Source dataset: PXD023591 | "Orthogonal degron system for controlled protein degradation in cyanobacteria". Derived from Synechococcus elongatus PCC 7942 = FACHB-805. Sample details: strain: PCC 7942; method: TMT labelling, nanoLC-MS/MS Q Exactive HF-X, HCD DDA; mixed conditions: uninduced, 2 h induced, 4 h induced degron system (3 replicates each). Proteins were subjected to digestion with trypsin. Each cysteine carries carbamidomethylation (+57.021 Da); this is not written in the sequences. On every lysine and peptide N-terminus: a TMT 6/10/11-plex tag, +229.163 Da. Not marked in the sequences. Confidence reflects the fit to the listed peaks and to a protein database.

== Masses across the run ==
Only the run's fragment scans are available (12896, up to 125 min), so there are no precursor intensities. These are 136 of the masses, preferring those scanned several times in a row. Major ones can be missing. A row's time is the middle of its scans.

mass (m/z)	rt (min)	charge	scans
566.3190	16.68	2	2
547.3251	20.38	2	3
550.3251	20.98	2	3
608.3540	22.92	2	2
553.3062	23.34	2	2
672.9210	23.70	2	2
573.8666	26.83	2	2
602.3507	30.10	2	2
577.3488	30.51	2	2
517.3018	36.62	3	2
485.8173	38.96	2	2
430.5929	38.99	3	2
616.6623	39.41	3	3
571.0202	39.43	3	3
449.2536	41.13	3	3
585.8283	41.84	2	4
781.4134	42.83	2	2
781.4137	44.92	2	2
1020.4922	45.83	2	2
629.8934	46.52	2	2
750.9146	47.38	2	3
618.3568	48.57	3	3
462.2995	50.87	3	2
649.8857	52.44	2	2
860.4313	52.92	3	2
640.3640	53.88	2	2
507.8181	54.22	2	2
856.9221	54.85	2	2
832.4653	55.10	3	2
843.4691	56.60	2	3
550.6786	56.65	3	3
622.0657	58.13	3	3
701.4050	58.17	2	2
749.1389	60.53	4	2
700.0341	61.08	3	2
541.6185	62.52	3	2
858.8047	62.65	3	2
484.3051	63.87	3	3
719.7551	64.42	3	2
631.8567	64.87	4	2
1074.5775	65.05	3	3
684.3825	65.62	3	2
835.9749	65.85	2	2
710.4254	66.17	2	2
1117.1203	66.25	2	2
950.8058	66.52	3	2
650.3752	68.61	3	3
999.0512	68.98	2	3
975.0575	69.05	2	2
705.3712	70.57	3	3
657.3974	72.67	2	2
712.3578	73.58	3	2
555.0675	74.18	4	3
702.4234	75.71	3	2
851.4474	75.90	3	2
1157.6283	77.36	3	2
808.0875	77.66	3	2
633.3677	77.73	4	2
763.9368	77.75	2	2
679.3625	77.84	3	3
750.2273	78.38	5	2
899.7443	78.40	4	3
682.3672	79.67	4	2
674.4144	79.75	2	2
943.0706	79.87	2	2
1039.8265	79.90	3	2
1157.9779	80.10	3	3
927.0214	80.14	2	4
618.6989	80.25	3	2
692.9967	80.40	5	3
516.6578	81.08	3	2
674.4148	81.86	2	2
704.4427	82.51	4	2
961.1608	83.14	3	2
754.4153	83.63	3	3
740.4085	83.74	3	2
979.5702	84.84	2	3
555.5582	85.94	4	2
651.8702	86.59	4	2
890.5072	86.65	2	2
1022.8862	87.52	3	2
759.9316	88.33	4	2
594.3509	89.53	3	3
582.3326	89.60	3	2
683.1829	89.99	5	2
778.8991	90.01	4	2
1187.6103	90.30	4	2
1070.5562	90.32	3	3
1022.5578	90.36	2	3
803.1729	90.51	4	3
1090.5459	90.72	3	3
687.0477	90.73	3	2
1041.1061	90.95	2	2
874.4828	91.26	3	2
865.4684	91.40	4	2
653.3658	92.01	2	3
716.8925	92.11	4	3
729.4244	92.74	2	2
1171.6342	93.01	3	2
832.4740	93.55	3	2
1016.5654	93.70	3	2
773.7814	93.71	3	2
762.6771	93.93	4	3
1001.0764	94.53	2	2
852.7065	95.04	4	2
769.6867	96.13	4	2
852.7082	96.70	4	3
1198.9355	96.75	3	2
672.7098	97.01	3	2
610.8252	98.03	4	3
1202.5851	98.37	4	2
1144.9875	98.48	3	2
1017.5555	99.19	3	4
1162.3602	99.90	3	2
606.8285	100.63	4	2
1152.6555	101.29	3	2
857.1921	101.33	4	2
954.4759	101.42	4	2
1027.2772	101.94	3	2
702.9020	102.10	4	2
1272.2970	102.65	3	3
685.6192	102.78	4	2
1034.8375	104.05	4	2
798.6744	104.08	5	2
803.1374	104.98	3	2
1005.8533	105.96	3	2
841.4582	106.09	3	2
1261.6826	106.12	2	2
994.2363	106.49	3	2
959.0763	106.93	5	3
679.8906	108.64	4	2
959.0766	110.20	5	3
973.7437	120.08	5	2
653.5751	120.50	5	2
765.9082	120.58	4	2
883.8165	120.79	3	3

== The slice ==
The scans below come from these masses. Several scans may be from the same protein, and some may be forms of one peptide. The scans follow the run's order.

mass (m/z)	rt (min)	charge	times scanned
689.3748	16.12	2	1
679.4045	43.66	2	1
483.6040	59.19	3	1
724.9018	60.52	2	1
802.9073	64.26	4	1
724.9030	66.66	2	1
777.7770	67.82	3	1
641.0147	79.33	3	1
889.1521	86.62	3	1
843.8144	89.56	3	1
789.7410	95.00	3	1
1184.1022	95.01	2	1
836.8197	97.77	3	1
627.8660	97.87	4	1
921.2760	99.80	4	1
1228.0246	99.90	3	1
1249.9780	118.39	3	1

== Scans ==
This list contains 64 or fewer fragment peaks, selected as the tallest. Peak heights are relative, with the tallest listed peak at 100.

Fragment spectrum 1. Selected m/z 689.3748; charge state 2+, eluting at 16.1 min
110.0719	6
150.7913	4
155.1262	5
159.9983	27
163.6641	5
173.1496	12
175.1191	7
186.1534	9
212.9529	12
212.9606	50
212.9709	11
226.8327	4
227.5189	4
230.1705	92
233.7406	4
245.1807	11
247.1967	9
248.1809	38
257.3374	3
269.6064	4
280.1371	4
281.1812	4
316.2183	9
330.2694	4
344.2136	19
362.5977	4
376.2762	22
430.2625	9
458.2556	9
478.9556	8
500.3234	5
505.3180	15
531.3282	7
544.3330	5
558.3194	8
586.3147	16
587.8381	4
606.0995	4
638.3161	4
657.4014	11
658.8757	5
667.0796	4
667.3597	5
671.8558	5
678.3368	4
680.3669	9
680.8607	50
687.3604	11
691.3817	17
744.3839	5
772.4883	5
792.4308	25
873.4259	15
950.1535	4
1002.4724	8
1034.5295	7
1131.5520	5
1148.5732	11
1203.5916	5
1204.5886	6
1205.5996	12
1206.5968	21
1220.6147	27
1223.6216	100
Peptide: NNQTGEEK
Conf.: 99%
Source protein: Thioredoxin reductase (Synpcc7942_0623, Q31QL4)
Ions assigned:
110.0719	6 "n/a"
150.7913	4 "n/a"
155.1262	5 "n/a"
159.9983	27 "n/a"
163.6641	5 "n/a"
173.1496	12 "n/a"
175.1191	7 "n/a"
186.1534	9 "n/a"
212.9529	12 "n/a"
212.9606	50 "n/a"
212.9709	11 "n/a"
226.8327	4 "n/a"
227.5189	4 "n/a"
230.1705	92 "intact tag"
233.7406	4 "n/a"
245.1807	11 "n/a"
247.1967	9 "n/a"
248.1809	38 "n/a"
257.3374	3 "n/a"
269.6064	4 "n/a"
280.1371	4 "n/a"
281.1812	4 "n/a"
316.2183	9 "a1"
330.2694	4 "n/a"
344.2136	19 "b1"
362.5977	4 "n/a"
376.2762	22 "y1"
430.2625	9 "a2"
458.2556	9 "b2"
478.9556	8 "n/a"
500.3234	5 "n/a"
505.3180	15 "y2"
531.3282	7 "n/a"
544.3330	5 "n/a"
558.3194	8 "a3"
586.3147	16 "b3"
587.8381	4 "n/a"
606.0995	4 "n/a"
638.3161	4 "n/a"
657.4014	11 "n/a"
658.8757	5 "n/a"
667.0796	4 "n/a"
667.3597	5 "n/a"
671.8558	5 "n/a"
678.3368	4 "n/a"
680.3669	9 "precursor-18^2"
680.8607	50 "precursor-17^2"
687.3604	11 "b4"
691.3817	17 "y4"
744.3839	5 "b5"
772.4883	5 "n/a"
792.4308	25 "y5"
873.4259	15 "b6"
950.1535	4 "n/a"
1002.4724	8 "b7"
1034.5295	7 "y7"
1131.5520	5 "n/a"
1148.5732	11 "n/a"
1203.5916	5 "n/a"
1204.5886	6 "n/a"
1205.5996	12 "n/a"
1206.5968	21 "n/a"
1220.6147	27 "n/a"
1223.6216	100 "n/a"

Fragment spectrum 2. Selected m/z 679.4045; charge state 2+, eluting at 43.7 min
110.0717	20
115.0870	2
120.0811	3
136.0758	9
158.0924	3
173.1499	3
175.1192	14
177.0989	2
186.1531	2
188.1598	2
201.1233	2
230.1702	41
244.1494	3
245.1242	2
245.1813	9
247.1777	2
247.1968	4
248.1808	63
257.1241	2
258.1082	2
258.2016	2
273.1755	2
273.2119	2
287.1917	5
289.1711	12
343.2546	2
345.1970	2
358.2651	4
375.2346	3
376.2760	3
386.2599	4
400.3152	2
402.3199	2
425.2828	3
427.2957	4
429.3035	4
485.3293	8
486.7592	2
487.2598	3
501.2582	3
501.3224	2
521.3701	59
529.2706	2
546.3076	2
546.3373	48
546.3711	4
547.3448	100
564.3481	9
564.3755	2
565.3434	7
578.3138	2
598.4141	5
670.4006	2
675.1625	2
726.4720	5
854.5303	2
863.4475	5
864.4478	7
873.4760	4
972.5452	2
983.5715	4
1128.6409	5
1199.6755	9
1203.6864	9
Peptide: GVVLQQELSR
Conf.: 90%
Source protein: sucrose-phosphate synthase (Synpcc7942_0808, Q31Q29)
Ions assigned:
110.0717	20 "n/a"
115.0870	2 "n/a"
120.0811	3 "n/a"
136.0758	9 "n/a"
158.0924	3 "y1-17"
173.1499	3 "n/a"
175.1192	14 "y1"
177.0989	2 "n/a"
186.1531	2 "n/a"
188.1598	2 "n/a"
201.1233	2 "n/a"
230.1702	41 "intact tag"
244.1494	3 "n/a"
245.1242	2 "y2-17"
245.1813	9 "n/a"
247.1777	2 "n/a"
247.1968	4 "n/a"
248.1808	63 "n/a"
257.1241	2 "n/a"
258.1082	2 "n/a"
258.2016	2 "n/a"
273.1755	2 "n/a"
273.2119	2 "n/a"
287.1917	5 "b1"
289.1711	12 "n/a"
343.2546	2 "n/a"
345.1970	2 "n/a"
358.2651	4 "a2"
375.2346	3 "y3"
376.2760	3 "n/a"
386.2599	4 "b2"
400.3152	2 "n/a"
402.3199	2 "n/a"
425.2828	3 "n/a"
427.2957	4 "n/a"
429.3035	4 "n/a"
485.3293	8 "b3"
486.7592	2 "n/a"
487.2598	3 "n/a"
501.2582	3 "n/a"
501.3224	2 "n/a"
521.3701	59 "n/a"
529.2706	2 "n/a"
546.3076	2 "n/a"
546.3373	48 "n/a"
546.3711	4 "n/a"
547.3448	100 "n/a"
564.3481	9 "n/a"
564.3755	2 "n/a"
565.3434	7 "n/a"
578.3138	2 "n/a"
598.4141	5 "b4"
670.4006	2 "precursor-18^2"
675.1625	2 "n/a"
726.4720	5 "b5"
854.5303	2 "b6"
863.4475	5 "n/a"
864.4478	7 "n/a"
873.4760	4 "y7"
972.5452	2 "y8"
983.5715	4 "b7"
1128.6409	5 "n/a"
1199.6755	9 "n/a"
1203.6864	9 "n/a"

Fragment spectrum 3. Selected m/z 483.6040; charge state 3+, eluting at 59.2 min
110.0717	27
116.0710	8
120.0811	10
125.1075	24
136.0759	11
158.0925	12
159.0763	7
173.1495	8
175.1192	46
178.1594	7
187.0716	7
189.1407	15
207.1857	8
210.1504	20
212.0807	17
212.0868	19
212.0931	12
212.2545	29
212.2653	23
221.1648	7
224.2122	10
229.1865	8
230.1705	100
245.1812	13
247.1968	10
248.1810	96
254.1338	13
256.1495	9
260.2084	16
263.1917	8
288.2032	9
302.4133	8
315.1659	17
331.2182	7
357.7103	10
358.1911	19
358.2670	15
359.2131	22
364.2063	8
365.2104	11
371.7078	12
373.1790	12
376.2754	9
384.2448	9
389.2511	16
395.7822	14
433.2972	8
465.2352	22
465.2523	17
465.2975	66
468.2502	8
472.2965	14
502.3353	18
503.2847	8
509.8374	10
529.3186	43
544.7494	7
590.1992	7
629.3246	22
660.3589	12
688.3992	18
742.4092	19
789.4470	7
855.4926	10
Peptide: M[Oxidation]VNQQTLTLR
Conf.: 65%
Source protein: Probable copper-transporting ATPase PacS (pacS, P37279), if the peptide is right
Ions assigned:
110.0717	27 "n/a"
116.0710	8 "n/a"
120.0811	10 "n/a"
125.1075	24 "n/a"
136.0759	11 "n/a"
158.0925	12 "y1-17"
159.0763	7 "n/a"
173.1495	8 "n/a"
175.1192	46 "y1"
178.1594	7 "n/a"
187.0716	7 "n/a"
189.1407	15 "n/a"
207.1857	8 "n/a"
210.1504	20 "n/a"
212.0807	17 "n/a"
212.0868	19 "n/a"
212.0931	12 "n/a"
212.2545	29 "n/a"
212.2653	23 "n/a"
221.1648	7 "n/a"
224.2122	10 "n/a"
229.1865	8 "n/a"
230.1705	100 "intact tag"
245.1812	13 "n/a"
247.1968	10 "n/a"
248.1810	96 "n/a"
254.1338	13 "n/a"
256.1495	9 "n/a"
260.2084	16 "n/a"
263.1917	8 "n/a"
288.2032	9 "y2"
302.4133	8 "n/a"
315.1659	17 "n/a"
331.2182	7 "n/a"
357.7103	10 "y6-17^2"
358.1911	19 "n/a"
358.2670	15 "n/a"
359.2131	22 "n/a"
364.2063	8 "n/a"
365.2104	11 "n/a"
371.7078	12 "n/a"
373.1790	12 "n/a"
376.2754	9 "n/a"
384.2448	9 "n/a"
389.2511	16 "y3"
395.7822	14 "n/a"
433.2972	8 "n/a"
465.2352	22 "n/a"
465.2523	17 "n/a"
465.2975	66 "n/a"
468.2502	8 "n/a"
472.2965	14 "n/a"
502.3353	18 "y4"
503.2847	8 "n/a"
509.8374	10 "n/a"
529.3186	43 "n/a"
544.7494	7 "n/a"
590.1992	7 "n/a"
629.3246	22 "n/a"
660.3589	12 "n/a"
688.3992	18 "n/a"
742.4092	19 "n/a"
789.4470	7 "n/a"
855.4926	10 "n/a"

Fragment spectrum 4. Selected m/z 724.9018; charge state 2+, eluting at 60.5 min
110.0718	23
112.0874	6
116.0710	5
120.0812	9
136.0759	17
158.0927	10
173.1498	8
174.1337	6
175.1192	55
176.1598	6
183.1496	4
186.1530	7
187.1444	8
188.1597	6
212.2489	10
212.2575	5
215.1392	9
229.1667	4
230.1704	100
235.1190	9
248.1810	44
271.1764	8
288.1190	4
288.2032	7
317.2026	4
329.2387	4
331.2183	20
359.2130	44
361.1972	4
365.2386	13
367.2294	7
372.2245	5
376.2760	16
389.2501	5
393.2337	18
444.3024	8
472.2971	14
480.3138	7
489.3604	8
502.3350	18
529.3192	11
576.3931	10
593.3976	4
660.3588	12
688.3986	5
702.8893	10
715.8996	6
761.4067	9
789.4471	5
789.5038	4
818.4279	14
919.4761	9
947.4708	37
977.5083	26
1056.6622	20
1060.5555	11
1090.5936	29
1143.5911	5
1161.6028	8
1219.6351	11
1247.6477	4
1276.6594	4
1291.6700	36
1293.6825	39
Peptide: M[Oxidation]VNQQTLTLR
Conf.: 90%
Source protein: Probable copper-transporting ATPase PacS (pacS, P37279)
Ions assigned:
110.0718	23 "n/a"
112.0874	6 "immonium R-17"
116.0710	5 "n/a"
120.0812	9 "n/a"
136.0759	17 "n/a"
158.0927	10 "y1-17"
173.1498	8 "n/a"
174.1337	6 "n/a"
175.1192	55 "y1"
176.1598	6 "n/a"
183.1496	4 "n/a"
186.1530	7 "n/a"
187.1444	8 "n/a"
188.1597	6 "n/a"
212.2489	10 "n/a"
212.2575	5 "n/a"
215.1392	9 "n/a"
229.1667	4 "n/a"
230.1704	100 "intact tag"
235.1190	9 "n/a"
248.1810	44 "n/a"
271.1764	8 "y2-17"
288.1190	4 "n/a"
288.2032	7 "y2"
317.2026	4 "n/a"
329.2387	4 "n/a"
331.2183	20 "n/a"
359.2130	44 "n/a"
361.1972	4 "n/a"
365.2386	13 "n/a"
367.2294	7 "n/a"
372.2245	5 "y3-17"
376.2760	16 "n/a"
389.2501	5 "y3"
393.2337	18 "n/a"
444.3024	8 "n/a"
472.2971	14 "n/a"
480.3138	7 "n/a"
489.3604	8 "n/a"
502.3350	18 "y4"
529.3192	11 "n/a"
576.3931	10 "n/a"
593.3976	4 "n/a"
660.3588	12 "n/a"
688.3986	5 "n/a"
702.8893	10 "n/a"
715.8996	6 "precursor-18^2"
761.4067	9 "n/a"
789.4471	5 "n/a"
789.5038	4 "n/a"
818.4279	14 "n/a"
919.4761	9 "n/a"
947.4708	37 "b6"
977.5083	26 "n/a"
1056.6622	20 "n/a"
1060.5555	11 "b7"
1090.5936	29 "n/a"
1143.5911	5 "b8-18"
1161.6028	8 "b8"
1219.6351	11 "n/a"
1247.6477	4 "n/a"
1276.6594	4 "n/a"
1291.6700	36 "n/a"
1293.6825	39 "n/a"

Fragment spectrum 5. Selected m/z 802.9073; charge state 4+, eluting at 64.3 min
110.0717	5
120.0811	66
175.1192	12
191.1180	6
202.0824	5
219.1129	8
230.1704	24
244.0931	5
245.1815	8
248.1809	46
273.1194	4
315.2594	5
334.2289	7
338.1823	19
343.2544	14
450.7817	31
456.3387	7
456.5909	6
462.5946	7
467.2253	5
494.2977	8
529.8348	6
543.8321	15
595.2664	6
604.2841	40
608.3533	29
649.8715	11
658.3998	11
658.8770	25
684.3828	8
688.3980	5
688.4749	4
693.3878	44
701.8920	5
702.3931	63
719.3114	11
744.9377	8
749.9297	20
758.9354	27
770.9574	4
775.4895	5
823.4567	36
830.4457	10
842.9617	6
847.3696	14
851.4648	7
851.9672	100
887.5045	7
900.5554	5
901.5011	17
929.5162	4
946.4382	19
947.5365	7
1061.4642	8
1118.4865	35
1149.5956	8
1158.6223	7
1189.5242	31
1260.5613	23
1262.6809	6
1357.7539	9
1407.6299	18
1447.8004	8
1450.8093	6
Peptide: TKPDSVETSLEGVFAAGDVQDHEYR
Conf.: 99%
Source protein: Thioredoxin reductase (Synpcc7942_0623, Q31QL4)
Ions assigned:
110.0717	5 "immonium H"
120.0811	66 "immonium F"
175.1192	12 "y1"
191.1180	6 "int FA-28"
202.0824	5 "n/a"
219.1129	8 "int FA"
230.1704	24 "intact tag"
244.0931	5 "int QD"
245.1815	8 "n/a"
248.1809	46 "n/a"
273.1194	4 "n/a"
315.2594	5 "n/a"
334.2289	7 "n/a"
338.1823	19 "y2"
343.2544	14 "n/a"
450.7817	31 "b4^2"
456.3387	7 "n/a"
456.5909	6 "n/a"
462.5946	7 "n/a"
467.2253	5 "y3"
494.2977	8 "b5^2"
529.8348	6 "n/a"
543.8321	15 "b6^2"
595.2664	6 "y10^2"
604.2841	40 "y4"
608.3533	29 "b7^2"
649.8715	11 "b8-18^2"
658.3998	11 "n/a"
658.8770	25 "b8^2"
684.3828	8 "n/a"
688.3980	5 "n/a"
688.4749	4 "b2"
693.3878	44 "b9-18^2"
701.8920	5 "n/a"
702.3931	63 "b9^2"
719.3114	11 "y5"
744.9377	8 "n/a"
749.9297	20 "b10-18^2"
758.9354	27 "b10^2"
770.9574	4 "n/a"
775.4895	5 "n/a"
823.4567	36 "b11^2"
830.4457	10 "n/a"
842.9617	6 "b12-18^2"
847.3696	14 "y6"
851.4648	7 "n/a"
851.9672	100 "b12^2"
887.5045	7 "n/a"
900.5554	5 "b4"
901.5011	17 "b13^2"
929.5162	4 "n/a"
946.4382	19 "y7"
947.5365	7 "n/a"
1061.4642	8 "y8"
1118.4865	35 "y9"
1149.5956	8 "n/a"
1158.6223	7 "n/a"
1189.5242	31 "y10"
1260.5613	23 "y11"
1262.6809	6 "n/a"
1357.7539	9 "n/a"
1407.6299	18 "y12"
1447.8004	8 "n/a"
1450.8093	6 "n/a"

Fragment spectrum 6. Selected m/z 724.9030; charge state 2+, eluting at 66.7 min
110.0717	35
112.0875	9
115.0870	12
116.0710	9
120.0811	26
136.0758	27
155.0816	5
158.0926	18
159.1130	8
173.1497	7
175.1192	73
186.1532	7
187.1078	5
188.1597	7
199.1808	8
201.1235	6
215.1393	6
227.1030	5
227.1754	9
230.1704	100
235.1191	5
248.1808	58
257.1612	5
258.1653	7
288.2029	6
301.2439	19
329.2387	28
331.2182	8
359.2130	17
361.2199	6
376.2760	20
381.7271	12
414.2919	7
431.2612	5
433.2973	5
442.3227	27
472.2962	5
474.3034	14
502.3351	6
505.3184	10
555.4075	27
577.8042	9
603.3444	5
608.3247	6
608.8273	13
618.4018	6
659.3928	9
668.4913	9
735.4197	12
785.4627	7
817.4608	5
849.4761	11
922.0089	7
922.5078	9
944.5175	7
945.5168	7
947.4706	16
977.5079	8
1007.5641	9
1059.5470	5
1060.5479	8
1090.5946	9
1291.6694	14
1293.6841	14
Same precursor as scan 4, but 6 min later. Shared peaks include that scan's b6, y1, y2 and y4.
Peptide: M[Oxidation]VNQQTLTLR
Conf.: 70%
Source protein: Probable copper-transporting ATPase PacS (pacS, P37279), if the peptide is right
Ions assigned:
110.0717	35 "n/a"
112.0875	9 "immonium R-17"
115.0870	12 "n/a"
116.0710	9 "n/a"
120.0811	26 "n/a"
136.0758	27 "n/a"
155.0816	5 "n/a"
158.0926	18 "y1-17"
159.1130	8 "n/a"
173.1497	7 "n/a"
175.1192	73 "y1"
186.1532	7 "n/a"
187.1078	5 "n/a"
188.1597	7 "n/a"
199.1808	8 "n/a"
201.1235	6 "n/a"
215.1393	6 "n/a"
227.1030	5 "n/a"
227.1754	9 "n/a"
230.1704	100 "intact tag"
235.1191	5 "n/a"
248.1808	58 "n/a"
257.1612	5 "n/a"
258.1653	7 "n/a"
288.2029	6 "y2"
301.2439	19 "n/a"
329.2387	28 "n/a"
331.2182	8 "n/a"
359.2130	17 "n/a"
361.2199	6 "n/a"
376.2760	20 "n/a"
381.7271	12 "n/a"
414.2919	7 "n/a"
431.2612	5 "n/a"
433.2973	5 "n/a"
442.3227	27 "n/a"
472.2962	5 "n/a"
474.3034	14 "n/a"
502.3351	6 "y4"
505.3184	10 "n/a"
555.4075	27 "n/a"
577.8042	9 "n/a"
603.3444	5 "n/a"
608.3247	6 "n/a"
608.8273	13 "n/a"
618.4018	6 "n/a"
659.3928	9 "n/a"
668.4913	9 "n/a"
735.4197	12 "n/a"
785.4627	7 "n/a"
817.4608	5 "n/a"
849.4761	11 "n/a"
922.0089	7 "n/a"
922.5078	9 "n/a"
944.5175	7 "n/a"
945.5168	7 "n/a"
947.4706	16 "b6"
977.5079	8 "n/a"
1007.5641	9 "n/a"
1059.5470	5 "n/a"
1060.5479	8 "n/a"
1090.5946	9 "n/a"
1291.6694	14 "n/a"
1293.6841	14 "n/a"
Another precursor seems to contribute: VLLITADRDQNVELSVR [z=3] - 361.2199 [y3]; 442.3227 [b2]; 474.3034 [y4]; 555.4075 [b3]; 603.3444 [y5]; 668.4913 [b4]; 944.5175 [y8]; 1059.5470 [y9]

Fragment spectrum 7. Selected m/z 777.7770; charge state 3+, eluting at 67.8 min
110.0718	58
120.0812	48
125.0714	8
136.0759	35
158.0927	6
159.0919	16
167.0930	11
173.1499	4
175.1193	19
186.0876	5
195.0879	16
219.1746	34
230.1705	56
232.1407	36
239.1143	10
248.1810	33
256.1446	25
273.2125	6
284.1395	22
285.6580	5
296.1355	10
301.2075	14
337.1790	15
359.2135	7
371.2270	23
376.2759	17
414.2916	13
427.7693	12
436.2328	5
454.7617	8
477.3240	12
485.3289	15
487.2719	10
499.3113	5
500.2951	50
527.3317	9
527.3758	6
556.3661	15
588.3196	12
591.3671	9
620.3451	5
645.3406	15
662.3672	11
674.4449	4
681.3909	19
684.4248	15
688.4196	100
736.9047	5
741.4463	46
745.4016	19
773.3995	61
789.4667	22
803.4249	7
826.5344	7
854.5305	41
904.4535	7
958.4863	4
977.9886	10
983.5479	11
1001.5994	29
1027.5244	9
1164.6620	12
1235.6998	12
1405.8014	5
Peptide: AIAAQGLFYAIGHTPNTK
Conf.: 99%
Source protein: Thioredoxin reductase (Synpcc7942_0623, Q31QL4)
Ions assigned:
110.0718	58 "immonium H"
120.0812	48 "immonium F"
125.0714	8 "n/a"
136.0759	35 "immonium Y"
158.0927	6 "int QG-28"
159.0919	16 "n/a"
167.0930	11 "int GH-28"
173.1499	4 "n/a"
175.1193	19 "n/a"
186.0876	5 "int QG"
195.0879	16 "int GH"
219.1746	34 "n/a"
230.1705	56 "intact tag"
232.1407	36 "n/a"
239.1143	10 "int HT"
248.1810	33 "n/a"
256.1446	25 "n/a"
273.2125	6 "a1"
284.1395	22 "n/a"
285.6580	5 "n/a"
296.1355	10 "int GHT"
301.2075	14 "b1"
337.1790	15 "n/a"
359.2135	7 "n/a"
371.2270	23 "n/a"
376.2759	17 "y1"
414.2916	13 "b2"
427.7693	12 "n/a"
436.2328	5 "n/a"
454.7617	8 "y6-18^2"
477.3240	12 "y2"
485.3289	15 "b3"
487.2719	10 "n/a"
499.3113	5 "n/a"
500.2951	50 "n/a"
527.3317	9 "n/a"
527.3758	6 "n/a"
556.3661	15 "b4"
588.3196	12 "n/a"
591.3671	9 "y3"
620.3451	5 "n/a"
645.3406	15 "n/a"
662.3672	11 "n/a"
674.4449	4 "n/a"
681.3909	19 "n/a"
684.4248	15 "b5"
688.4196	100 "y4"
736.9047	5 "n/a"
741.4463	46 "b6"
745.4016	19 "n/a"
773.3995	61 "n/a"
789.4667	22 "y5"
803.4249	7 "n/a"
826.5344	7 "a7"
854.5305	41 "b7"
904.4535	7 "n/a"
958.4863	4 "n/a"
977.9886	10 "n/a"
983.5479	11 "y7"
1001.5994	29 "b8"
1027.5244	9 "n/a"
1164.6620	12 "b9"
1235.6998	12 "b10"
1405.8014	5 "b12"

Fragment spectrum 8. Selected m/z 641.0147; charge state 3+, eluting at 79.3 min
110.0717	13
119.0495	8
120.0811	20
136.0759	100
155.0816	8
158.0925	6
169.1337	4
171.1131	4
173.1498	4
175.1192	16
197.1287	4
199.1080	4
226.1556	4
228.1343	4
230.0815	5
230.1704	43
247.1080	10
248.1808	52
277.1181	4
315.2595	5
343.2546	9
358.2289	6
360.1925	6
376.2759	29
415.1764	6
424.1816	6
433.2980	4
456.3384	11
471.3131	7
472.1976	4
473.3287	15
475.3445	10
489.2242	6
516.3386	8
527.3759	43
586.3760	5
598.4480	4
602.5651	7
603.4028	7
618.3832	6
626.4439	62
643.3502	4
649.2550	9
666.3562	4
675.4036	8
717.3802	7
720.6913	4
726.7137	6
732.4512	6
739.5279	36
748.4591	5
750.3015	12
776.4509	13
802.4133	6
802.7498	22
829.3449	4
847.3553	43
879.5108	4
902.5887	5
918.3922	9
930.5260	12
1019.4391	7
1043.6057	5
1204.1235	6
Peptide: LLAVLYTAPTCGPCR
Conf.: 99%
Source protein: Thioredoxin reductase (Synpcc7942_0623, Q31QL4)
Ions assigned:
110.0717	13 "n/a"
119.0495	8 "n/a"
120.0811	20 "n/a"
136.0759	100 "immonium Y"
155.0816	8 "int GP"
158.0925	6 "y1-17"
169.1337	4 "n/a"
171.1131	4 "int AV"
173.1498	4 "n/a"
175.1192	16 "y1"
197.1287	4 "n/a"
199.1080	4 "int PT"
226.1556	4 "n/a"
228.1343	4 "n/a"
230.0815	5 "n/a"
230.1704	43 "intact tag"
247.1080	10 "n/a"
248.1808	52 "n/a"
277.1181	4 "n/a"
315.2595	5 "a1"
343.2546	9 "b1"
358.2289	6 "n/a"
360.1925	6 "n/a"
376.2759	29 "n/a"
415.1764	6 "y3-17"
424.1816	6 "y7^2"
433.2980	4 "n/a"
456.3384	11 "b2"
471.3131	7 "n/a"
472.1976	4 "y4-17"
473.3287	15 "n/a"
475.3445	10 "n/a"
489.2242	6 "y4"
516.3386	8 "n/a"
527.3759	43 "b3"
586.3760	5 "n/a"
598.4480	4 "a4"
602.5651	7 "n/a"
603.4028	7 "n/a"
618.3832	6 "n/a"
626.4439	62 "b4"
643.3502	4 "n/a"
649.2550	9 "y5"
666.3562	4 "n/a"
675.4036	8 "n/a"
717.3802	7 "n/a"
720.6913	4 "n/a"
726.7137	6 "n/a"
732.4512	6 "n/a"
739.5279	36 "b5"
748.4591	5 "n/a"
750.3015	12 "y6"
776.4509	13 "n/a"
802.4133	6 "n/a"
802.7498	22 "n/a"
829.3449	4 "y7-18"
847.3553	43 "y7"
879.5108	4 "n/a"
902.5887	5 "b6"
918.3922	9 "y8"
930.5260	12 "n/a"
1019.4391	7 "y9"
1043.6057	5 "n/a"
1204.1235	6 "n/a"
Another precursor seems to contribute: QLFGTPGLFEQVK [z=3] - 376.2759 [y1]; 471.3131 [b2]; 475.3445 [y2]; 603.4028 [y3]; 618.3832 [b3]; 675.4036 [b4]; 776.4509 [b5]; 879.5108 [y5]; 930.5260 [b7]; 1043.6057 [b8]

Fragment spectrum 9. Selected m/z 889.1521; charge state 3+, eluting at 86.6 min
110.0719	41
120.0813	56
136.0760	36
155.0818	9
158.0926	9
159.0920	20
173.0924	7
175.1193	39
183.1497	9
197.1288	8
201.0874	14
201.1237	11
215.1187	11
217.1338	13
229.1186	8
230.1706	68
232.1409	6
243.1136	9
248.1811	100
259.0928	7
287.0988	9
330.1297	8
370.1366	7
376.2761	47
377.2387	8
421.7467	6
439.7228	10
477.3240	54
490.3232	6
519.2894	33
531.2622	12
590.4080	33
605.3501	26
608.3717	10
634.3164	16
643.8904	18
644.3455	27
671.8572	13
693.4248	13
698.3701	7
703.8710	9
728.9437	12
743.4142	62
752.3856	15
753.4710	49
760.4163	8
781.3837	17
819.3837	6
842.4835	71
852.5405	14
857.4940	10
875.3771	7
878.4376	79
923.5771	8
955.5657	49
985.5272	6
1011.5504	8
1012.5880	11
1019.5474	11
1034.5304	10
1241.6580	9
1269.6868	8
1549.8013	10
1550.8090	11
Peptide: DGELVVIGGGDTAAEEAVYLTK
Conf.: 99%
Source protein: Thioredoxin reductase (Synpcc7942_0623, Q31QL4)
Ions assigned:
110.0719	41 "n/a"
120.0813	56 "n/a"
136.0760	36 "immonium Y"
155.0818	9 "n/a"
158.0926	9 "n/a"
159.0920	20 "n/a"
173.0924	7 "n/a"
175.1193	39 "n/a"
183.1497	9 "n/a"
197.1288	8 "n/a"
201.0874	14 "n/a"
201.1237	11 "n/a"
215.1187	11 "n/a"
217.1338	13 "n/a"
229.1186	8 "n/a"
230.1706	68 "intact tag"
232.1409	6 "n/a"
243.1136	9 "n/a"
248.1811	100 "n/a"
259.0928	7 "n/a"
287.0988	9 "int GGGD"
330.1297	8 "int AEE"
370.1366	7 "n/a"
376.2761	47 "y1"
377.2387	8 "y4^2"
421.7467	6 "n/a"
439.7228	10 "n/a"
477.3240	54 "y2"
490.3232	6 "n/a"
519.2894	33 "n/a"
531.2622	12 "b3"
590.4080	33 "y3"
605.3501	26 "n/a"
608.3717	10 "n/a"
634.3164	16 "n/a"
643.8904	18 "n/a"
644.3455	27 "b4"
671.8572	13 "n/a"
693.4248	13 "n/a"
698.3701	7 "n/a"
703.8710	9 "n/a"
728.9437	12 "n/a"
743.4142	62 "b5"
752.3856	15 "n/a"
753.4710	49 "y4"
760.4163	8 "n/a"
781.3837	17 "n/a"
819.3837	6 "n/a"
842.4835	71 "b6"
852.5405	14 "y5"
857.4940	10 "n/a"
875.3771	7 "n/a"
878.4376	79 "n/a"
923.5771	8 "y6"
955.5657	49 "b7"
985.5272	6 "n/a"
1011.5504	8 "y18^2"
1012.5880	11 "b8"
1019.5474	11 "n/a"
1034.5304	10 "n/a"
1241.6580	9 "b11"
1269.6868	8 "n/a"
1549.8013	10 "n/a"
1550.8090	11 "n/a"

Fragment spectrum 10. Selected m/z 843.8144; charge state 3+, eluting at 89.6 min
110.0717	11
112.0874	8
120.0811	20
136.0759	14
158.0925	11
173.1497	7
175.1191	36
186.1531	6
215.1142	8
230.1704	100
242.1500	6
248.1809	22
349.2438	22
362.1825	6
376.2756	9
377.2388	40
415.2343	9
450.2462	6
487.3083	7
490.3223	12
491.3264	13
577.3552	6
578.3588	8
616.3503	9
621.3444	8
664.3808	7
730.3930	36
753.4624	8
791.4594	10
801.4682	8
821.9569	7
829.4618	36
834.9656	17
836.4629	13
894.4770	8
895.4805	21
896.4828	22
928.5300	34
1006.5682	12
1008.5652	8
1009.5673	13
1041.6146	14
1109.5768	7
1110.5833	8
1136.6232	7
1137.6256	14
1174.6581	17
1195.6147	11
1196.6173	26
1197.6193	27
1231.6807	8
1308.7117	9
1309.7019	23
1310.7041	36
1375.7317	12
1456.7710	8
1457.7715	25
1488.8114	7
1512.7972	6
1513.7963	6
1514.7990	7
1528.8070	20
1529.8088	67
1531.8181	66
Peptide: TGVENVVIIGSGPAGLTAAIYAAR
Conf.: 99%
Source protein: Thioredoxin reductase (Synpcc7942_0623, Q31QL4)
Ions assigned:
110.0717	11 "n/a"
112.0874	8 "immonium R-17"
120.0811	20 "n/a"
136.0759	14 "immonium Y"
158.0925	11 "y1-17"
173.1497	7 "n/a"
175.1191	36 "y1"
186.1531	6 "n/a"
215.1142	8 "n/a"
230.1704	100 "intact tag"
242.1500	6 "int AGL"
248.1809	22 "n/a"
349.2438	22 "n/a"
362.1825	6 "n/a"
376.2756	9 "n/a"
377.2388	40 "n/a"
415.2343	9 "n/a"
450.2462	6 "n/a"
487.3083	7 "b3"
490.3223	12 "n/a"
491.3264	13 "n/a"
577.3552	6 "n/a"
578.3588	8 "n/a"
616.3503	9 "b4"
621.3444	8 "n/a"
664.3808	7 "y6"
730.3930	36 "b5"
753.4624	8 "n/a"
791.4594	10 "n/a"
801.4682	8 "a6"
821.9569	7 "n/a"
829.4618	36 "b6"
834.9656	17 "n/a"
836.4629	13 "y8"
894.4770	8 "n/a"
895.4805	21 "n/a"
896.4828	22 "n/a"
928.5300	34 "b7"
1006.5682	12 "y10"
1008.5652	8 "n/a"
1009.5673	13 "n/a"
1041.6146	14 "b8"
1109.5768	7 "n/a"
1110.5833	8 "n/a"
1136.6232	7 "n/a"
1137.6256	14 "n/a"
1174.6581	17 "y12"
1195.6147	11 "n/a"
1196.6173	26 "n/a"
1197.6193	27 "n/a"
1231.6807	8 "y13"
1308.7117	9 "n/a"
1309.7019	23 "n/a"
1310.7041	36 "n/a"
1375.7317	12 "y15"
1456.7710	8 "n/a"
1457.7715	25 "n/a"
1488.8114	7 "y16"
1512.7972	6 "n/a"
1513.7963	6 "n/a"
1514.7990	7 "n/a"
1528.8070	20 "n/a"
1529.8088	67 "n/a"
1531.8181	66 "n/a"

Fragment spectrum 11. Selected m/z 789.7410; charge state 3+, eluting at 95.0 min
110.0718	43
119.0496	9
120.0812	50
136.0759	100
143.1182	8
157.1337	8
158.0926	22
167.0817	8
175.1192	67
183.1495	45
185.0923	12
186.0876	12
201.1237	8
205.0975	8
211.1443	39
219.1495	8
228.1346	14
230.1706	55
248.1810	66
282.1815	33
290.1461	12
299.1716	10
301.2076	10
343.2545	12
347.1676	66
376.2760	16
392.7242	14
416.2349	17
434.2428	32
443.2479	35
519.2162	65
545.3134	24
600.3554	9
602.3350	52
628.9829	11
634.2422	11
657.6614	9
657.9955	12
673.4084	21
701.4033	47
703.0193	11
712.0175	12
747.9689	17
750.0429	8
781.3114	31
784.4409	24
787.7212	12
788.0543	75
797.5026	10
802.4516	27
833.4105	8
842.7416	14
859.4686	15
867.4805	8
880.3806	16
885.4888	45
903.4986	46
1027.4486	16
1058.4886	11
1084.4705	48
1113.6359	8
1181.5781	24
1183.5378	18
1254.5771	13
Peptide: LSDGVTTPLAVGFVFDGDGDR
Conf.: 99%
Source protein: Phosphoglucomutase (Synpcc7942_1268, Q31NS1)
Ions assigned:
110.0718	43 "n/a"
119.0496	9 "n/a"
120.0812	50 "immonium F"
136.0759	100 "n/a"
143.1182	8 "n/a"
157.1337	8 "n/a"
158.0926	22 "y1-17"
167.0817	8 "n/a"
175.1192	67 "y1"
183.1495	45 "int PL-28"
185.0923	12 "n/a"
186.0876	12 "n/a"
201.1237	8 "int VT"
205.0975	8 "int GF"
211.1443	39 "int PL"
219.1495	8 "n/a"
228.1346	14 "int AVG"
230.1706	55 "intact tag"
248.1810	66 "n/a"
282.1815	33 "int PLA"
290.1461	12 "y2"
299.1716	10 "n/a"
301.2076	10 "n/a"
343.2545	12 "b1"
347.1676	66 "y3"
376.2760	16 "n/a"
392.7242	14 "n/a"
416.2349	17 "n/a"
434.2428	32 "n/a"
443.2479	35 "n/a"
519.2162	65 "y5"
545.3134	24 "b3"
600.3554	9 "n/a"
602.3350	52 "b4"
628.9829	11 "n/a"
634.2422	11 "y6"
657.6614	9 "n/a"
657.9955	12 "n/a"
673.4084	21 "a5"
701.4033	47 "b5"
703.0193	11 "n/a"
712.0175	12 "n/a"
747.9689	17 "n/a"
750.0429	8 "n/a"
781.3114	31 "y7"
784.4409	24 "b6-18"
787.7212	12 "n/a"
788.0543	75 "n/a"
797.5026	10 "n/a"
802.4516	27 "b6"
833.4105	8 "n/a"
842.7416	14 "n/a"
859.4686	15 "n/a"
867.4805	8 "n/a"
880.3806	16 "y8"
885.4888	45 "b7-18"
903.4986	46 "b7"
1027.4486	16 "y9"
1058.4886	11 "n/a"
1084.4705	48 "y10"
1113.6359	8 "b9"
1181.5781	24 "n/a"
1183.5378	18 "y11"
1254.5771	13 "y12"

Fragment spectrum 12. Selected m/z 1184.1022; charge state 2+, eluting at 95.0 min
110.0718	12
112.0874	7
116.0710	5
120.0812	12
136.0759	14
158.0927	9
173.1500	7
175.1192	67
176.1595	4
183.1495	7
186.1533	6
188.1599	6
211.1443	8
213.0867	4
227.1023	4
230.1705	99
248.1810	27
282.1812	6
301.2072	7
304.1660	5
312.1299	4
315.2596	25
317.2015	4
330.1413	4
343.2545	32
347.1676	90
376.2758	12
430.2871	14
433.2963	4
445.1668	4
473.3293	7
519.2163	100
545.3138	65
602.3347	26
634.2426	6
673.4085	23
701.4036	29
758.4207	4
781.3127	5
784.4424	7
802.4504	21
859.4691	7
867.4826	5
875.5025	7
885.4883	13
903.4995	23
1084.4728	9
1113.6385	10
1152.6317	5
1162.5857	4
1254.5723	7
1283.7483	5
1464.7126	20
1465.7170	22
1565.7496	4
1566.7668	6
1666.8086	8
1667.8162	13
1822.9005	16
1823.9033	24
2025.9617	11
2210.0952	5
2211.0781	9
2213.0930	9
Same neutral mass as scan 11, at another charge and at about the same time. Shared peaks include that scan's b9, y1, y3, y5, y6, y7, y10 and y12.
Peptide: LSDGVTTPLAVGFVFDGDGDR
Conf.: 99%
Source protein: Phosphoglucomutase (Synpcc7942_1268, Q31NS1)
Ions assigned:
110.0718	12 "n/a"
112.0874	7 "immonium R-17"
116.0710	5 "n/a"
120.0812	12 "immonium F"
136.0759	14 "n/a"
158.0927	9 "y1-17"
173.1500	7 "n/a"
175.1192	67 "y1"
176.1595	4 "n/a"
183.1495	7 "int PL-28"
186.1533	6 "n/a"
188.1599	6 "n/a"
211.1443	8 "int PL"
213.0867	4 "n/a"
227.1023	4 "n/a"
230.1705	99 "intact tag"
248.1810	27 "n/a"
282.1812	6 "int PLA"
301.2072	7 "n/a"
304.1660	5 "int VGF"
312.1299	4 "n/a"
315.2596	25 "a1"
317.2015	4 "n/a"
330.1413	4 "y3-17"
343.2545	32 "b1"
347.1676	90 "y3"
376.2758	12 "n/a"
430.2871	14 "b2"
433.2963	4 "n/a"
445.1668	4 "y4-17"
473.3293	7 "n/a"
519.2163	100 "y5"
545.3138	65 "b3"
602.3347	26 "b4"
634.2426	6 "y6"
673.4085	23 "a5"
701.4036	29 "b5"
758.4207	4 "n/a"
781.3127	5 "y7"
784.4424	7 "b6-18"
802.4504	21 "b6"
859.4691	7 "n/a"
867.4826	5 "n/a"
875.5025	7 "a7"
885.4883	13 "b7-18"
903.4995	23 "b7"
1084.4728	9 "y10"
1113.6385	10 "b9"
1152.6317	5 "n/a"
1162.5857	4 "n/a"
1254.5723	7 "y12"
1283.7483	5 "b11"
1464.7126	20 "y14"
1465.7170	22 "y14 M+1"
1565.7496	4 "y15"
1566.7668	6 "n/a"
1666.8086	8 "y16"
1667.8162	13 "y16 M+1"
1822.9005	16 "y18"
1823.9033	24 "y18 M+1"
2025.9617	11 "n/a"
2210.0952	5 "n/a"
2211.0781	9 "n/a"
2213.0930	9 "n/a"

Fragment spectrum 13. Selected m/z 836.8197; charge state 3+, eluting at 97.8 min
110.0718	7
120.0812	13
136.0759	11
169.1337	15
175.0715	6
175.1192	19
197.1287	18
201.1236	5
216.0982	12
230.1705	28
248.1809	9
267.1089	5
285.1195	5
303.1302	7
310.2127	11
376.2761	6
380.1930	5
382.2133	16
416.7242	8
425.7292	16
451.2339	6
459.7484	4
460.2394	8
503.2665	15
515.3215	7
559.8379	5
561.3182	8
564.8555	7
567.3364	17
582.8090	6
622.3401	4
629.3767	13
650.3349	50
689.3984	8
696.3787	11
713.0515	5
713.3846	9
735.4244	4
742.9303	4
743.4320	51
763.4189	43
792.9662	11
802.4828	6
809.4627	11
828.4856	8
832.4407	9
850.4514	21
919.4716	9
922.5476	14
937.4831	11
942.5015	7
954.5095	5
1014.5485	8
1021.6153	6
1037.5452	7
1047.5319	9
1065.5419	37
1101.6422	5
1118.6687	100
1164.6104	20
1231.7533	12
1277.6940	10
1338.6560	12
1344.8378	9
Peptide: SGEFLSSQVLIPVLIEHLAAR
Conf.: 99%
Source protein: Phosphoglucomutase (Synpcc7942_1268, Q31NS1)
Ions assigned:
110.0718	7 "immonium H"
120.0812	13 "immonium F"
136.0759	11 "n/a"
169.1337	15 "int PV-28"
175.0715	6 "int SS"
175.1192	19 "y1"
197.1287	18 "int PV"
201.1236	5 "int LS"
216.0982	12 "int SQ"
230.1705	28 "intact tag"
248.1809	9 "n/a"
267.1089	5 "int EH"
285.1195	5 "int SSQ-18"
303.1302	7 "int SSQ"
310.2127	11 "int IPV"
376.2761	6 "n/a"
380.1930	5 "int IEH"
382.2133	16 "n/a"
416.7242	8 "n/a"
425.7292	16 "n/a"
451.2339	6 "n/a"
459.7484	4 "n/a"
460.2394	8 "n/a"
503.2665	15 "b3"
515.3215	7 "n/a"
559.8379	5 "y10^2"
561.3182	8 "n/a"
564.8555	7 "n/a"
567.3364	17 "y5"
582.8090	6 "n/a"
622.3401	4 "a4"
629.3767	13 "n/a"
650.3349	50 "b4"
689.3984	8 "int PVLIEH"
696.3787	11 "y6"
713.0515	5 "n/a"
713.3846	9 "n/a"
735.4244	4 "a5"
742.9303	4 "n/a"
743.4320	51 "n/a"
763.4189	43 "b5"
792.9662	11 "n/a"
802.4828	6 "n/a"
809.4627	11 "y7"
828.4856	8 "n/a"
832.4407	9 "b6-18"
850.4514	21 "b6"
919.4716	9 "b7-18"
922.5476	14 "y8"
937.4831	11 "b7"
942.5015	7 "n/a"
954.5095	5 "n/a"
1014.5485	8 "n/a"
1021.6153	6 "y9"
1037.5452	7 "a8"
1047.5319	9 "b8-18"
1065.5419	37 "b8"
1101.6422	5 "y10-17"
1118.6687	100 "y10"
1164.6104	20 "b9"
1231.7533	12 "y11"
1277.6940	10 "b10"
1338.6560	12 "n/a"
1344.8378	9 "y12"

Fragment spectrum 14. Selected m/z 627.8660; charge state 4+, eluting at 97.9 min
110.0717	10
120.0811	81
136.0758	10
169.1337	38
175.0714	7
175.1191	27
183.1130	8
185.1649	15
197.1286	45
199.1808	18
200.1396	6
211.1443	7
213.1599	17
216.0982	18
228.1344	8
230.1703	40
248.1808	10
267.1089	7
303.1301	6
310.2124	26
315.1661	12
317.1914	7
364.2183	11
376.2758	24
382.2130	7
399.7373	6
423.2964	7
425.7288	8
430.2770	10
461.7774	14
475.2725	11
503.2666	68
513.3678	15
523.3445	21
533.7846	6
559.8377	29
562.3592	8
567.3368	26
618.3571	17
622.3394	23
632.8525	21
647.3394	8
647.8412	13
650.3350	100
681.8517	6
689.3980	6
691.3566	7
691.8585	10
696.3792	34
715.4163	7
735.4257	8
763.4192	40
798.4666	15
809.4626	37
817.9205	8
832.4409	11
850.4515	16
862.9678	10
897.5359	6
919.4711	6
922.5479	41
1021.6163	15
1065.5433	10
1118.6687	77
Same neutral mass as scan 13, at another charge and at about the same time. Recurring here: scan 13's y1, y5, y6, y7, y8, y9, y10 and y10^2.
Peptide: SGEFLSSQVLIPVLIEHLAAR
Conf.: 99%
Source protein: Phosphoglucomutase (Synpcc7942_1268, Q31NS1)
Ions assigned:
110.0717	10 "immonium H"
120.0811	81 "immonium F"
136.0758	10 "n/a"
169.1337	38 "int PV-28"
175.0714	7 "int SS"
175.1191	27 "y1"
183.1130	8 "n/a"
185.1649	15 "int VL-28"
197.1286	45 "int PV"
199.1808	18 "n/a"
200.1396	6 "int QV-28"
211.1443	7 "int IP"
213.1599	17 "int VL"
216.0982	18 "int SQ"
228.1344	8 "int QV"
230.1703	40 "intact tag"
248.1808	10 "n/a"
267.1089	7 "int EH"
303.1301	6 "int SSQ"
310.2124	26 "int IPV"
315.1661	12 "int SQV"
317.1914	7 "y3"
364.2183	11 "n/a"
376.2758	24 "n/a"
382.2130	7 "n/a"
399.7373	6 "n/a"
423.2964	7 "int VLIP"
425.7288	8 "n/a"
430.2770	10 "y4"
461.7774	14 "y8^2"
475.2725	11 "a3"
503.2666	68 "b3"
513.3678	15 "n/a"
523.3445	21 "n/a"
533.7846	6 "n/a"
559.8377	29 "y10^2"
562.3592	8 "n/a"
567.3368	26 "y5"
618.3571	17 "n/a"
622.3394	23 "a4"
632.8525	21 "n/a"
647.3394	8 "n/a"
647.8412	13 "n/a"
650.3350	100 "b4"
681.8517	6 "n/a"
689.3980	6 "int PVLIEH"
691.3566	7 "n/a"
691.8585	10 "n/a"
696.3792	34 "y6"
715.4163	7 "n/a"
735.4257	8 "a5"
763.4192	40 "b5"
798.4666	15 "n/a"
809.4626	37 "y7"
817.9205	8 "n/a"
832.4409	11 "b6-18"
850.4515	16 "b6"
862.9678	10 "n/a"
897.5359	6 "n/a"
919.4711	6 "b7-18"
922.5479	41 "y8"
1021.6163	15 "y9"
1065.5433	10 "b8"
1118.6687	77 "y10"

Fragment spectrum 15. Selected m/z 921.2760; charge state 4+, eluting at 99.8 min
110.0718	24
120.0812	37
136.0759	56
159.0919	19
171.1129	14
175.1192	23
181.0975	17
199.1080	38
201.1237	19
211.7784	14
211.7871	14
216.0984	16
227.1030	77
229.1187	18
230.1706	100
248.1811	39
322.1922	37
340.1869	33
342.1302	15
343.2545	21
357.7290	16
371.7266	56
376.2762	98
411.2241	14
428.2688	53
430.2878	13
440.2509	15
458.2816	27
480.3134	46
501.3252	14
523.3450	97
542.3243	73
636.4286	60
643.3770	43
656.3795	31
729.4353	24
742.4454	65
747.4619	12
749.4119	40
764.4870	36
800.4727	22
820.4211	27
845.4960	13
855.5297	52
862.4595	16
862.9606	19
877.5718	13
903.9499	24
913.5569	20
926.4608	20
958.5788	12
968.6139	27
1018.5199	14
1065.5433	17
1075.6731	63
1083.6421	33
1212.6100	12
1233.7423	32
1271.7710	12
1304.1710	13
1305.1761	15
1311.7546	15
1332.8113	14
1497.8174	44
Peptide: LHYVLIDIDADPEIAQSAGVVGTPTLQLFK
Conf.: 90%
Source protein: Thioredoxin reductase (Synpcc7942_0623, Q31QL4)
Ions assigned:
110.0718	24 "immonium H"
120.0812	37 "immonium F"
136.0759	56 "immonium Y"
159.0919	19 "n/a"
171.1129	14 "int TP-28"
175.1192	23 "n/a"
181.0975	17 "int TP-18"
199.1080	38 "int TP"
201.1237	19 "int ID-28"
211.7784	14 "n/a"
211.7871	14 "n/a"
216.0984	16 "int QS"
227.1030	77 "int PE"
229.1187	18 "int ID"
230.1706	100 "intact tag"
248.1811	39 "n/a"
322.1922	37 "b3^2"
340.1869	33 "int PEI"
342.1302	15 "int DPE"
343.2545	21 "b1"
357.7290	16 "n/a"
371.7266	56 "b4^2"
376.2762	98 "y1"
411.2241	14 "int PEIA"
428.2688	53 "b5^2"
430.2878	13 "n/a"
440.2509	15 "int PTLQ"
458.2816	27 "n/a"
480.3134	46 "b2"
501.3252	14 "n/a"
523.3450	97 "y2"
542.3243	73 "b7^2"
636.4286	60 "y3"
643.3770	43 "b3"
656.3795	31 "b9^2"
729.4353	24 "n/a"
742.4454	65 "b4"
747.4619	12 "y4-17"
749.4119	40 "b11^2"
764.4870	36 "y4"
800.4727	22 "n/a"
820.4211	27 "n/a"
845.4960	13 "n/a"
855.5297	52 "b5"
862.4595	16 "b13^2"
862.9606	19 "b13^2 M+1"
877.5718	13 "y5"
903.9499	24 "n/a"
913.5569	20 "n/a"
926.4608	20 "n/a"
958.5788	12 "n/a"
968.6139	27 "b6"
1018.5199	14 "n/a"
1065.5433	17 "n/a"
1075.6731	63 "y7"
1083.6421	33 "b7"
1212.6100	12 "n/a"
1233.7423	32 "y9"
1271.7710	12 "n/a"
1304.1710	13 "n/a"
1305.1761	15 "n/a"
1311.7546	15 "b9"
1332.8113	14 "y10"
1497.8174	44 "b11"

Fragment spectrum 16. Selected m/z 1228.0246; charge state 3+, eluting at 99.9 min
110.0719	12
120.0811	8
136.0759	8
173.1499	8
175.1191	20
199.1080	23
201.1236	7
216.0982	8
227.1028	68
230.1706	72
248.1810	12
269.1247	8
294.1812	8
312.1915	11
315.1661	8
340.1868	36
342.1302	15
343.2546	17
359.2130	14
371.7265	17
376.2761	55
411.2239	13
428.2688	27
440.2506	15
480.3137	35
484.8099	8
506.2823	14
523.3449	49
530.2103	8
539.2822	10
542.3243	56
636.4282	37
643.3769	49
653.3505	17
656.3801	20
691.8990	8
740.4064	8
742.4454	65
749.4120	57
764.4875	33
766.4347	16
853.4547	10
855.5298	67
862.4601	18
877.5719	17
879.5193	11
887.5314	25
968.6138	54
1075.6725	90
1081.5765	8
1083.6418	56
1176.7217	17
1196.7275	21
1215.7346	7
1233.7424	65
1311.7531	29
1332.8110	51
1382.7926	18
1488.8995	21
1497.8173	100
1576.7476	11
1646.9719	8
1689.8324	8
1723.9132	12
The same neutral mass as scan 15, at another charge and at about the same time. Shared peaks include scan 15's y1, y2, y3, y4, y5, y7, y9 and y10.
Peptide: LHYVLIDIDADPEIAQSAGVVGTPTLQLFK
Conf.: 99%
Source protein: Thioredoxin reductase (Synpcc7942_0623, Q31QL4)
Ions assigned:
110.0719	12 "immonium H"
120.0811	8 "immonium F"
136.0759	8 "immonium Y"
173.1499	8 "n/a"
175.1191	20 "n/a"
199.1080	23 "int TP"
201.1236	7 "n/a"
216.0982	8 "int QS"
227.1028	68 "int PE"
230.1706	72 "intact tag"
248.1810	12 "n/a"
269.1247	8 "n/a"
294.1812	8 "int PTL-18"
312.1915	11 "int PTL"
315.1661	8 "int SAGV"
340.1868	36 "int PEI"
342.1302	15 "int DPE"
343.2546	17 "b1"
359.2130	14 "n/a"
371.7265	17 "b4^2"
376.2761	55 "y1"
411.2239	13 "int PEIA"
428.2688	27 "b5^2"
440.2506	15 "int PTLQ"
480.3137	35 "b2"
484.8099	8 "b6^2"
506.2823	14 "n/a"
523.3449	49 "y2"
530.2103	8 "n/a"
539.2822	10 "int PEIAQ"
542.3243	56 "b7^2"
636.4282	37 "y3"
643.3769	49 "b3"
653.3505	17 "n/a"
656.3801	20 "b9^2"
691.8990	8 "b10^2"
740.4064	8 "b11-18^2"
742.4454	65 "b4"
749.4120	57 "b11^2"
764.4875	33 "y4"
766.4347	16 "n/a"
853.4547	10 "b13-18^2"
855.5298	67 "b5"
862.4601	18 "b13^2"
877.5719	17 "y5"
879.5193	11 "n/a"
887.5314	25 "n/a"
968.6138	54 "b6"
1075.6725	90 "y7"
1081.5765	8 "n/a"
1083.6418	56 "b7"
1176.7217	17 "y8"
1196.7275	21 "b8"
1215.7346	7 "y9-18"
1233.7424	65 "y9"
1311.7531	29 "b9"
1332.8110	51 "y10"
1382.7926	18 "b10"
1488.8995	21 "y12"
1497.8173	100 "b11"
1576.7476	11 "n/a"
1646.9719	8 "y14"
1689.8324	8 "n/a"
1723.9132	12 "b13"

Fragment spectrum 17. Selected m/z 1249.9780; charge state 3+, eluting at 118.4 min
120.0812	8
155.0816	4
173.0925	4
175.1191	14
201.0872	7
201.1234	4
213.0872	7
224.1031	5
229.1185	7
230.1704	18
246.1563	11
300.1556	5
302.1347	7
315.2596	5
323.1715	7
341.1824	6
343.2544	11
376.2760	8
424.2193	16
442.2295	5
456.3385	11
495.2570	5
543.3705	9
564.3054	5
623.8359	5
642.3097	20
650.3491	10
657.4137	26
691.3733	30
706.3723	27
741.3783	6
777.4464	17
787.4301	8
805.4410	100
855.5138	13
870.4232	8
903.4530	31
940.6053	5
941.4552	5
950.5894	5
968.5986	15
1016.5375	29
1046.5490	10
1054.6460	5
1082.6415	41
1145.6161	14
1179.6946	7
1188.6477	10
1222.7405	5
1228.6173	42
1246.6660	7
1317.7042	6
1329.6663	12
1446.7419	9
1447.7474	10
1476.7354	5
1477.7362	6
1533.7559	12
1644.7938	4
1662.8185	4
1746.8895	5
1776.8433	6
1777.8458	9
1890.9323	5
Peptide: GAFGGSVPGSVTAEVEALLDQGFTPDLPDSSSAIAR
Conf.: 90%
Source protein: Phosphoglucomutase (Synpcc7942_1268, Q31NS1)
Ions assigned:
120.0812	8 "immonium F"
155.0816	4 "int PG"
173.0925	4 "int TA"
175.1191	14 "y1"
201.0872	7 "int AE"
201.1234	4 "int VT"
213.0872	7 "int PD"
224.1031	5 "n/a"
229.1185	7 "int EV"
230.1704	18 "intact tag"
246.1563	11 "y2"
300.1556	5 "int AEV"
302.1347	7 "int TAE"
315.2596	5 "n/a"
323.1715	7 "n/a"
341.1824	6 "int GSVP"
343.2544	11 "n/a"
376.2760	8 "n/a"
424.2193	16 "n/a"
442.2295	5 "int PGSVT"
456.3385	11 "n/a"
495.2570	5 "n/a"
543.3705	9 "n/a"
564.3054	5 "n/a"
623.8359	5 "n/a"
642.3097	20 "n/a"
650.3491	10 "n/a"
657.4137	26 "n/a"
691.3733	30 "y7"
706.3723	27 "b6"
741.3783	6 "n/a"
777.4464	17 "a7"
787.4301	8 "b7-18"
805.4410	100 "b7"
855.5138	13 "n/a"
870.4232	8 "n/a"
903.4530	31 "y9"
940.6053	5 "n/a"
941.4552	5 "n/a"
950.5894	5 "n/a"
968.5986	15 "n/a"
1016.5375	29 "y10"
1046.5490	10 "b10"
1054.6460	5 "n/a"
1082.6415	41 "n/a"
1145.6161	14 "b11"
1179.6946	7 "n/a"
1188.6477	10 "n/a"
1222.7405	5 "n/a"
1228.6173	42 "y12"
1246.6660	7 "b12"
1317.7042	6 "b13"
1329.6663	12 "y13"
1446.7419	9 "b14"
1447.7474	10 "b14 M+1"
1476.7354	5 "y14"
1477.7362	6 "y14 M+1"
1533.7559	12 "y15"
1644.7938	4 "y16-17"
1662.8185	4 "n/a"
1746.8895	5 "n/a"
1776.8433	6 "y17"
1777.8458	9 "y17 M+1"
1890.9323	5 "n/a"

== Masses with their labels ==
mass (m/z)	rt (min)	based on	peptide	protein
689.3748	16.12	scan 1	NNQTGEEK	Thioredoxin reductase (Q31QL4)
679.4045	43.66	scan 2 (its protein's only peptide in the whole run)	GVVLQQELSR	sucrose-phosphate synthase (Q31Q29) (rests on one peptide)
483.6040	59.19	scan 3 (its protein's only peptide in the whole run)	M[Oxidation]VNQQTLTLR (uncertain)	pacS, if the peptide is right (rests on one peptide)
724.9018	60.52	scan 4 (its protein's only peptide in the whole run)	M[Oxidation]VNQQTLTLR	pacS (rests on one peptide)
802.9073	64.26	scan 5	TKPDSVETSLEGVFAAGDVQDHEYR	Thioredoxin reductase (Q31QL4)
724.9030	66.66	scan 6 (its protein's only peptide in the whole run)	M[Oxidation]VNQQTLTLR (uncertain)	pacS, if the peptide is right (rests on one peptide)
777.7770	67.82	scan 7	AIAAQGLFYAIGHTPNTK	Thioredoxin reductase (Q31QL4)
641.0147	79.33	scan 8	LLAVLYTAPTCGPCR	Thioredoxin reductase (Q31QL4)
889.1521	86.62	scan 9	DGELVVIGGGDTAAEEAVYLTK	Thioredoxin reductase (Q31QL4)
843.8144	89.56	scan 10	TGVENVVIIGSGPAGLTAAIYAAR	Thioredoxin reductase (Q31QL4)
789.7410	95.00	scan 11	LSDGVTTPLAVGFVFDGDGDR	Phosphoglucomutase (Q31NS1)
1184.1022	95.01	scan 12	LSDGVTTPLAVGFVFDGDGDR	Phosphoglucomutase (Q31NS1)
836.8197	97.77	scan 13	SGEFLSSQVLIPVLIEHLAAR	Phosphoglucomutase (Q31NS1)
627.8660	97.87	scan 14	SGEFLSSQVLIPVLIEHLAAR	Phosphoglucomutase (Q31NS1)
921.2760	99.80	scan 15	LHYVLIDIDADPEIAQSAGVVGTPTLQLFK	Thioredoxin reductase (Q31QL4)
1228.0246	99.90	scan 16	LHYVLIDIDADPEIAQSAGVVGTPTLQLFK	Thioredoxin reductase (Q31QL4)
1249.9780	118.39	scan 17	GAFGGSVPGSVTAEVEALLDQGFTPDLPDSSSAIAR	Phosphoglucomutase (Q31NS1)

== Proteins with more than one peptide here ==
- Scans 1, 5, 7, 8, 9, 10, 15 and 16: 7 peptides of Thioredoxin reductase (Synpcc7942_0623, Q31QL4). These scans cover residues 2-25, 150-171, 225-250, 266-290, 369-383 and 400-429 of its 459 residues.
- Scans 11, 12, 13, 14 and 17: 3 peptides of Phosphoglucomutase (Synpcc7942_1268, Q31NS1). These scans cover residues 128-163, 245-265 and 272-292 of its 484 residues.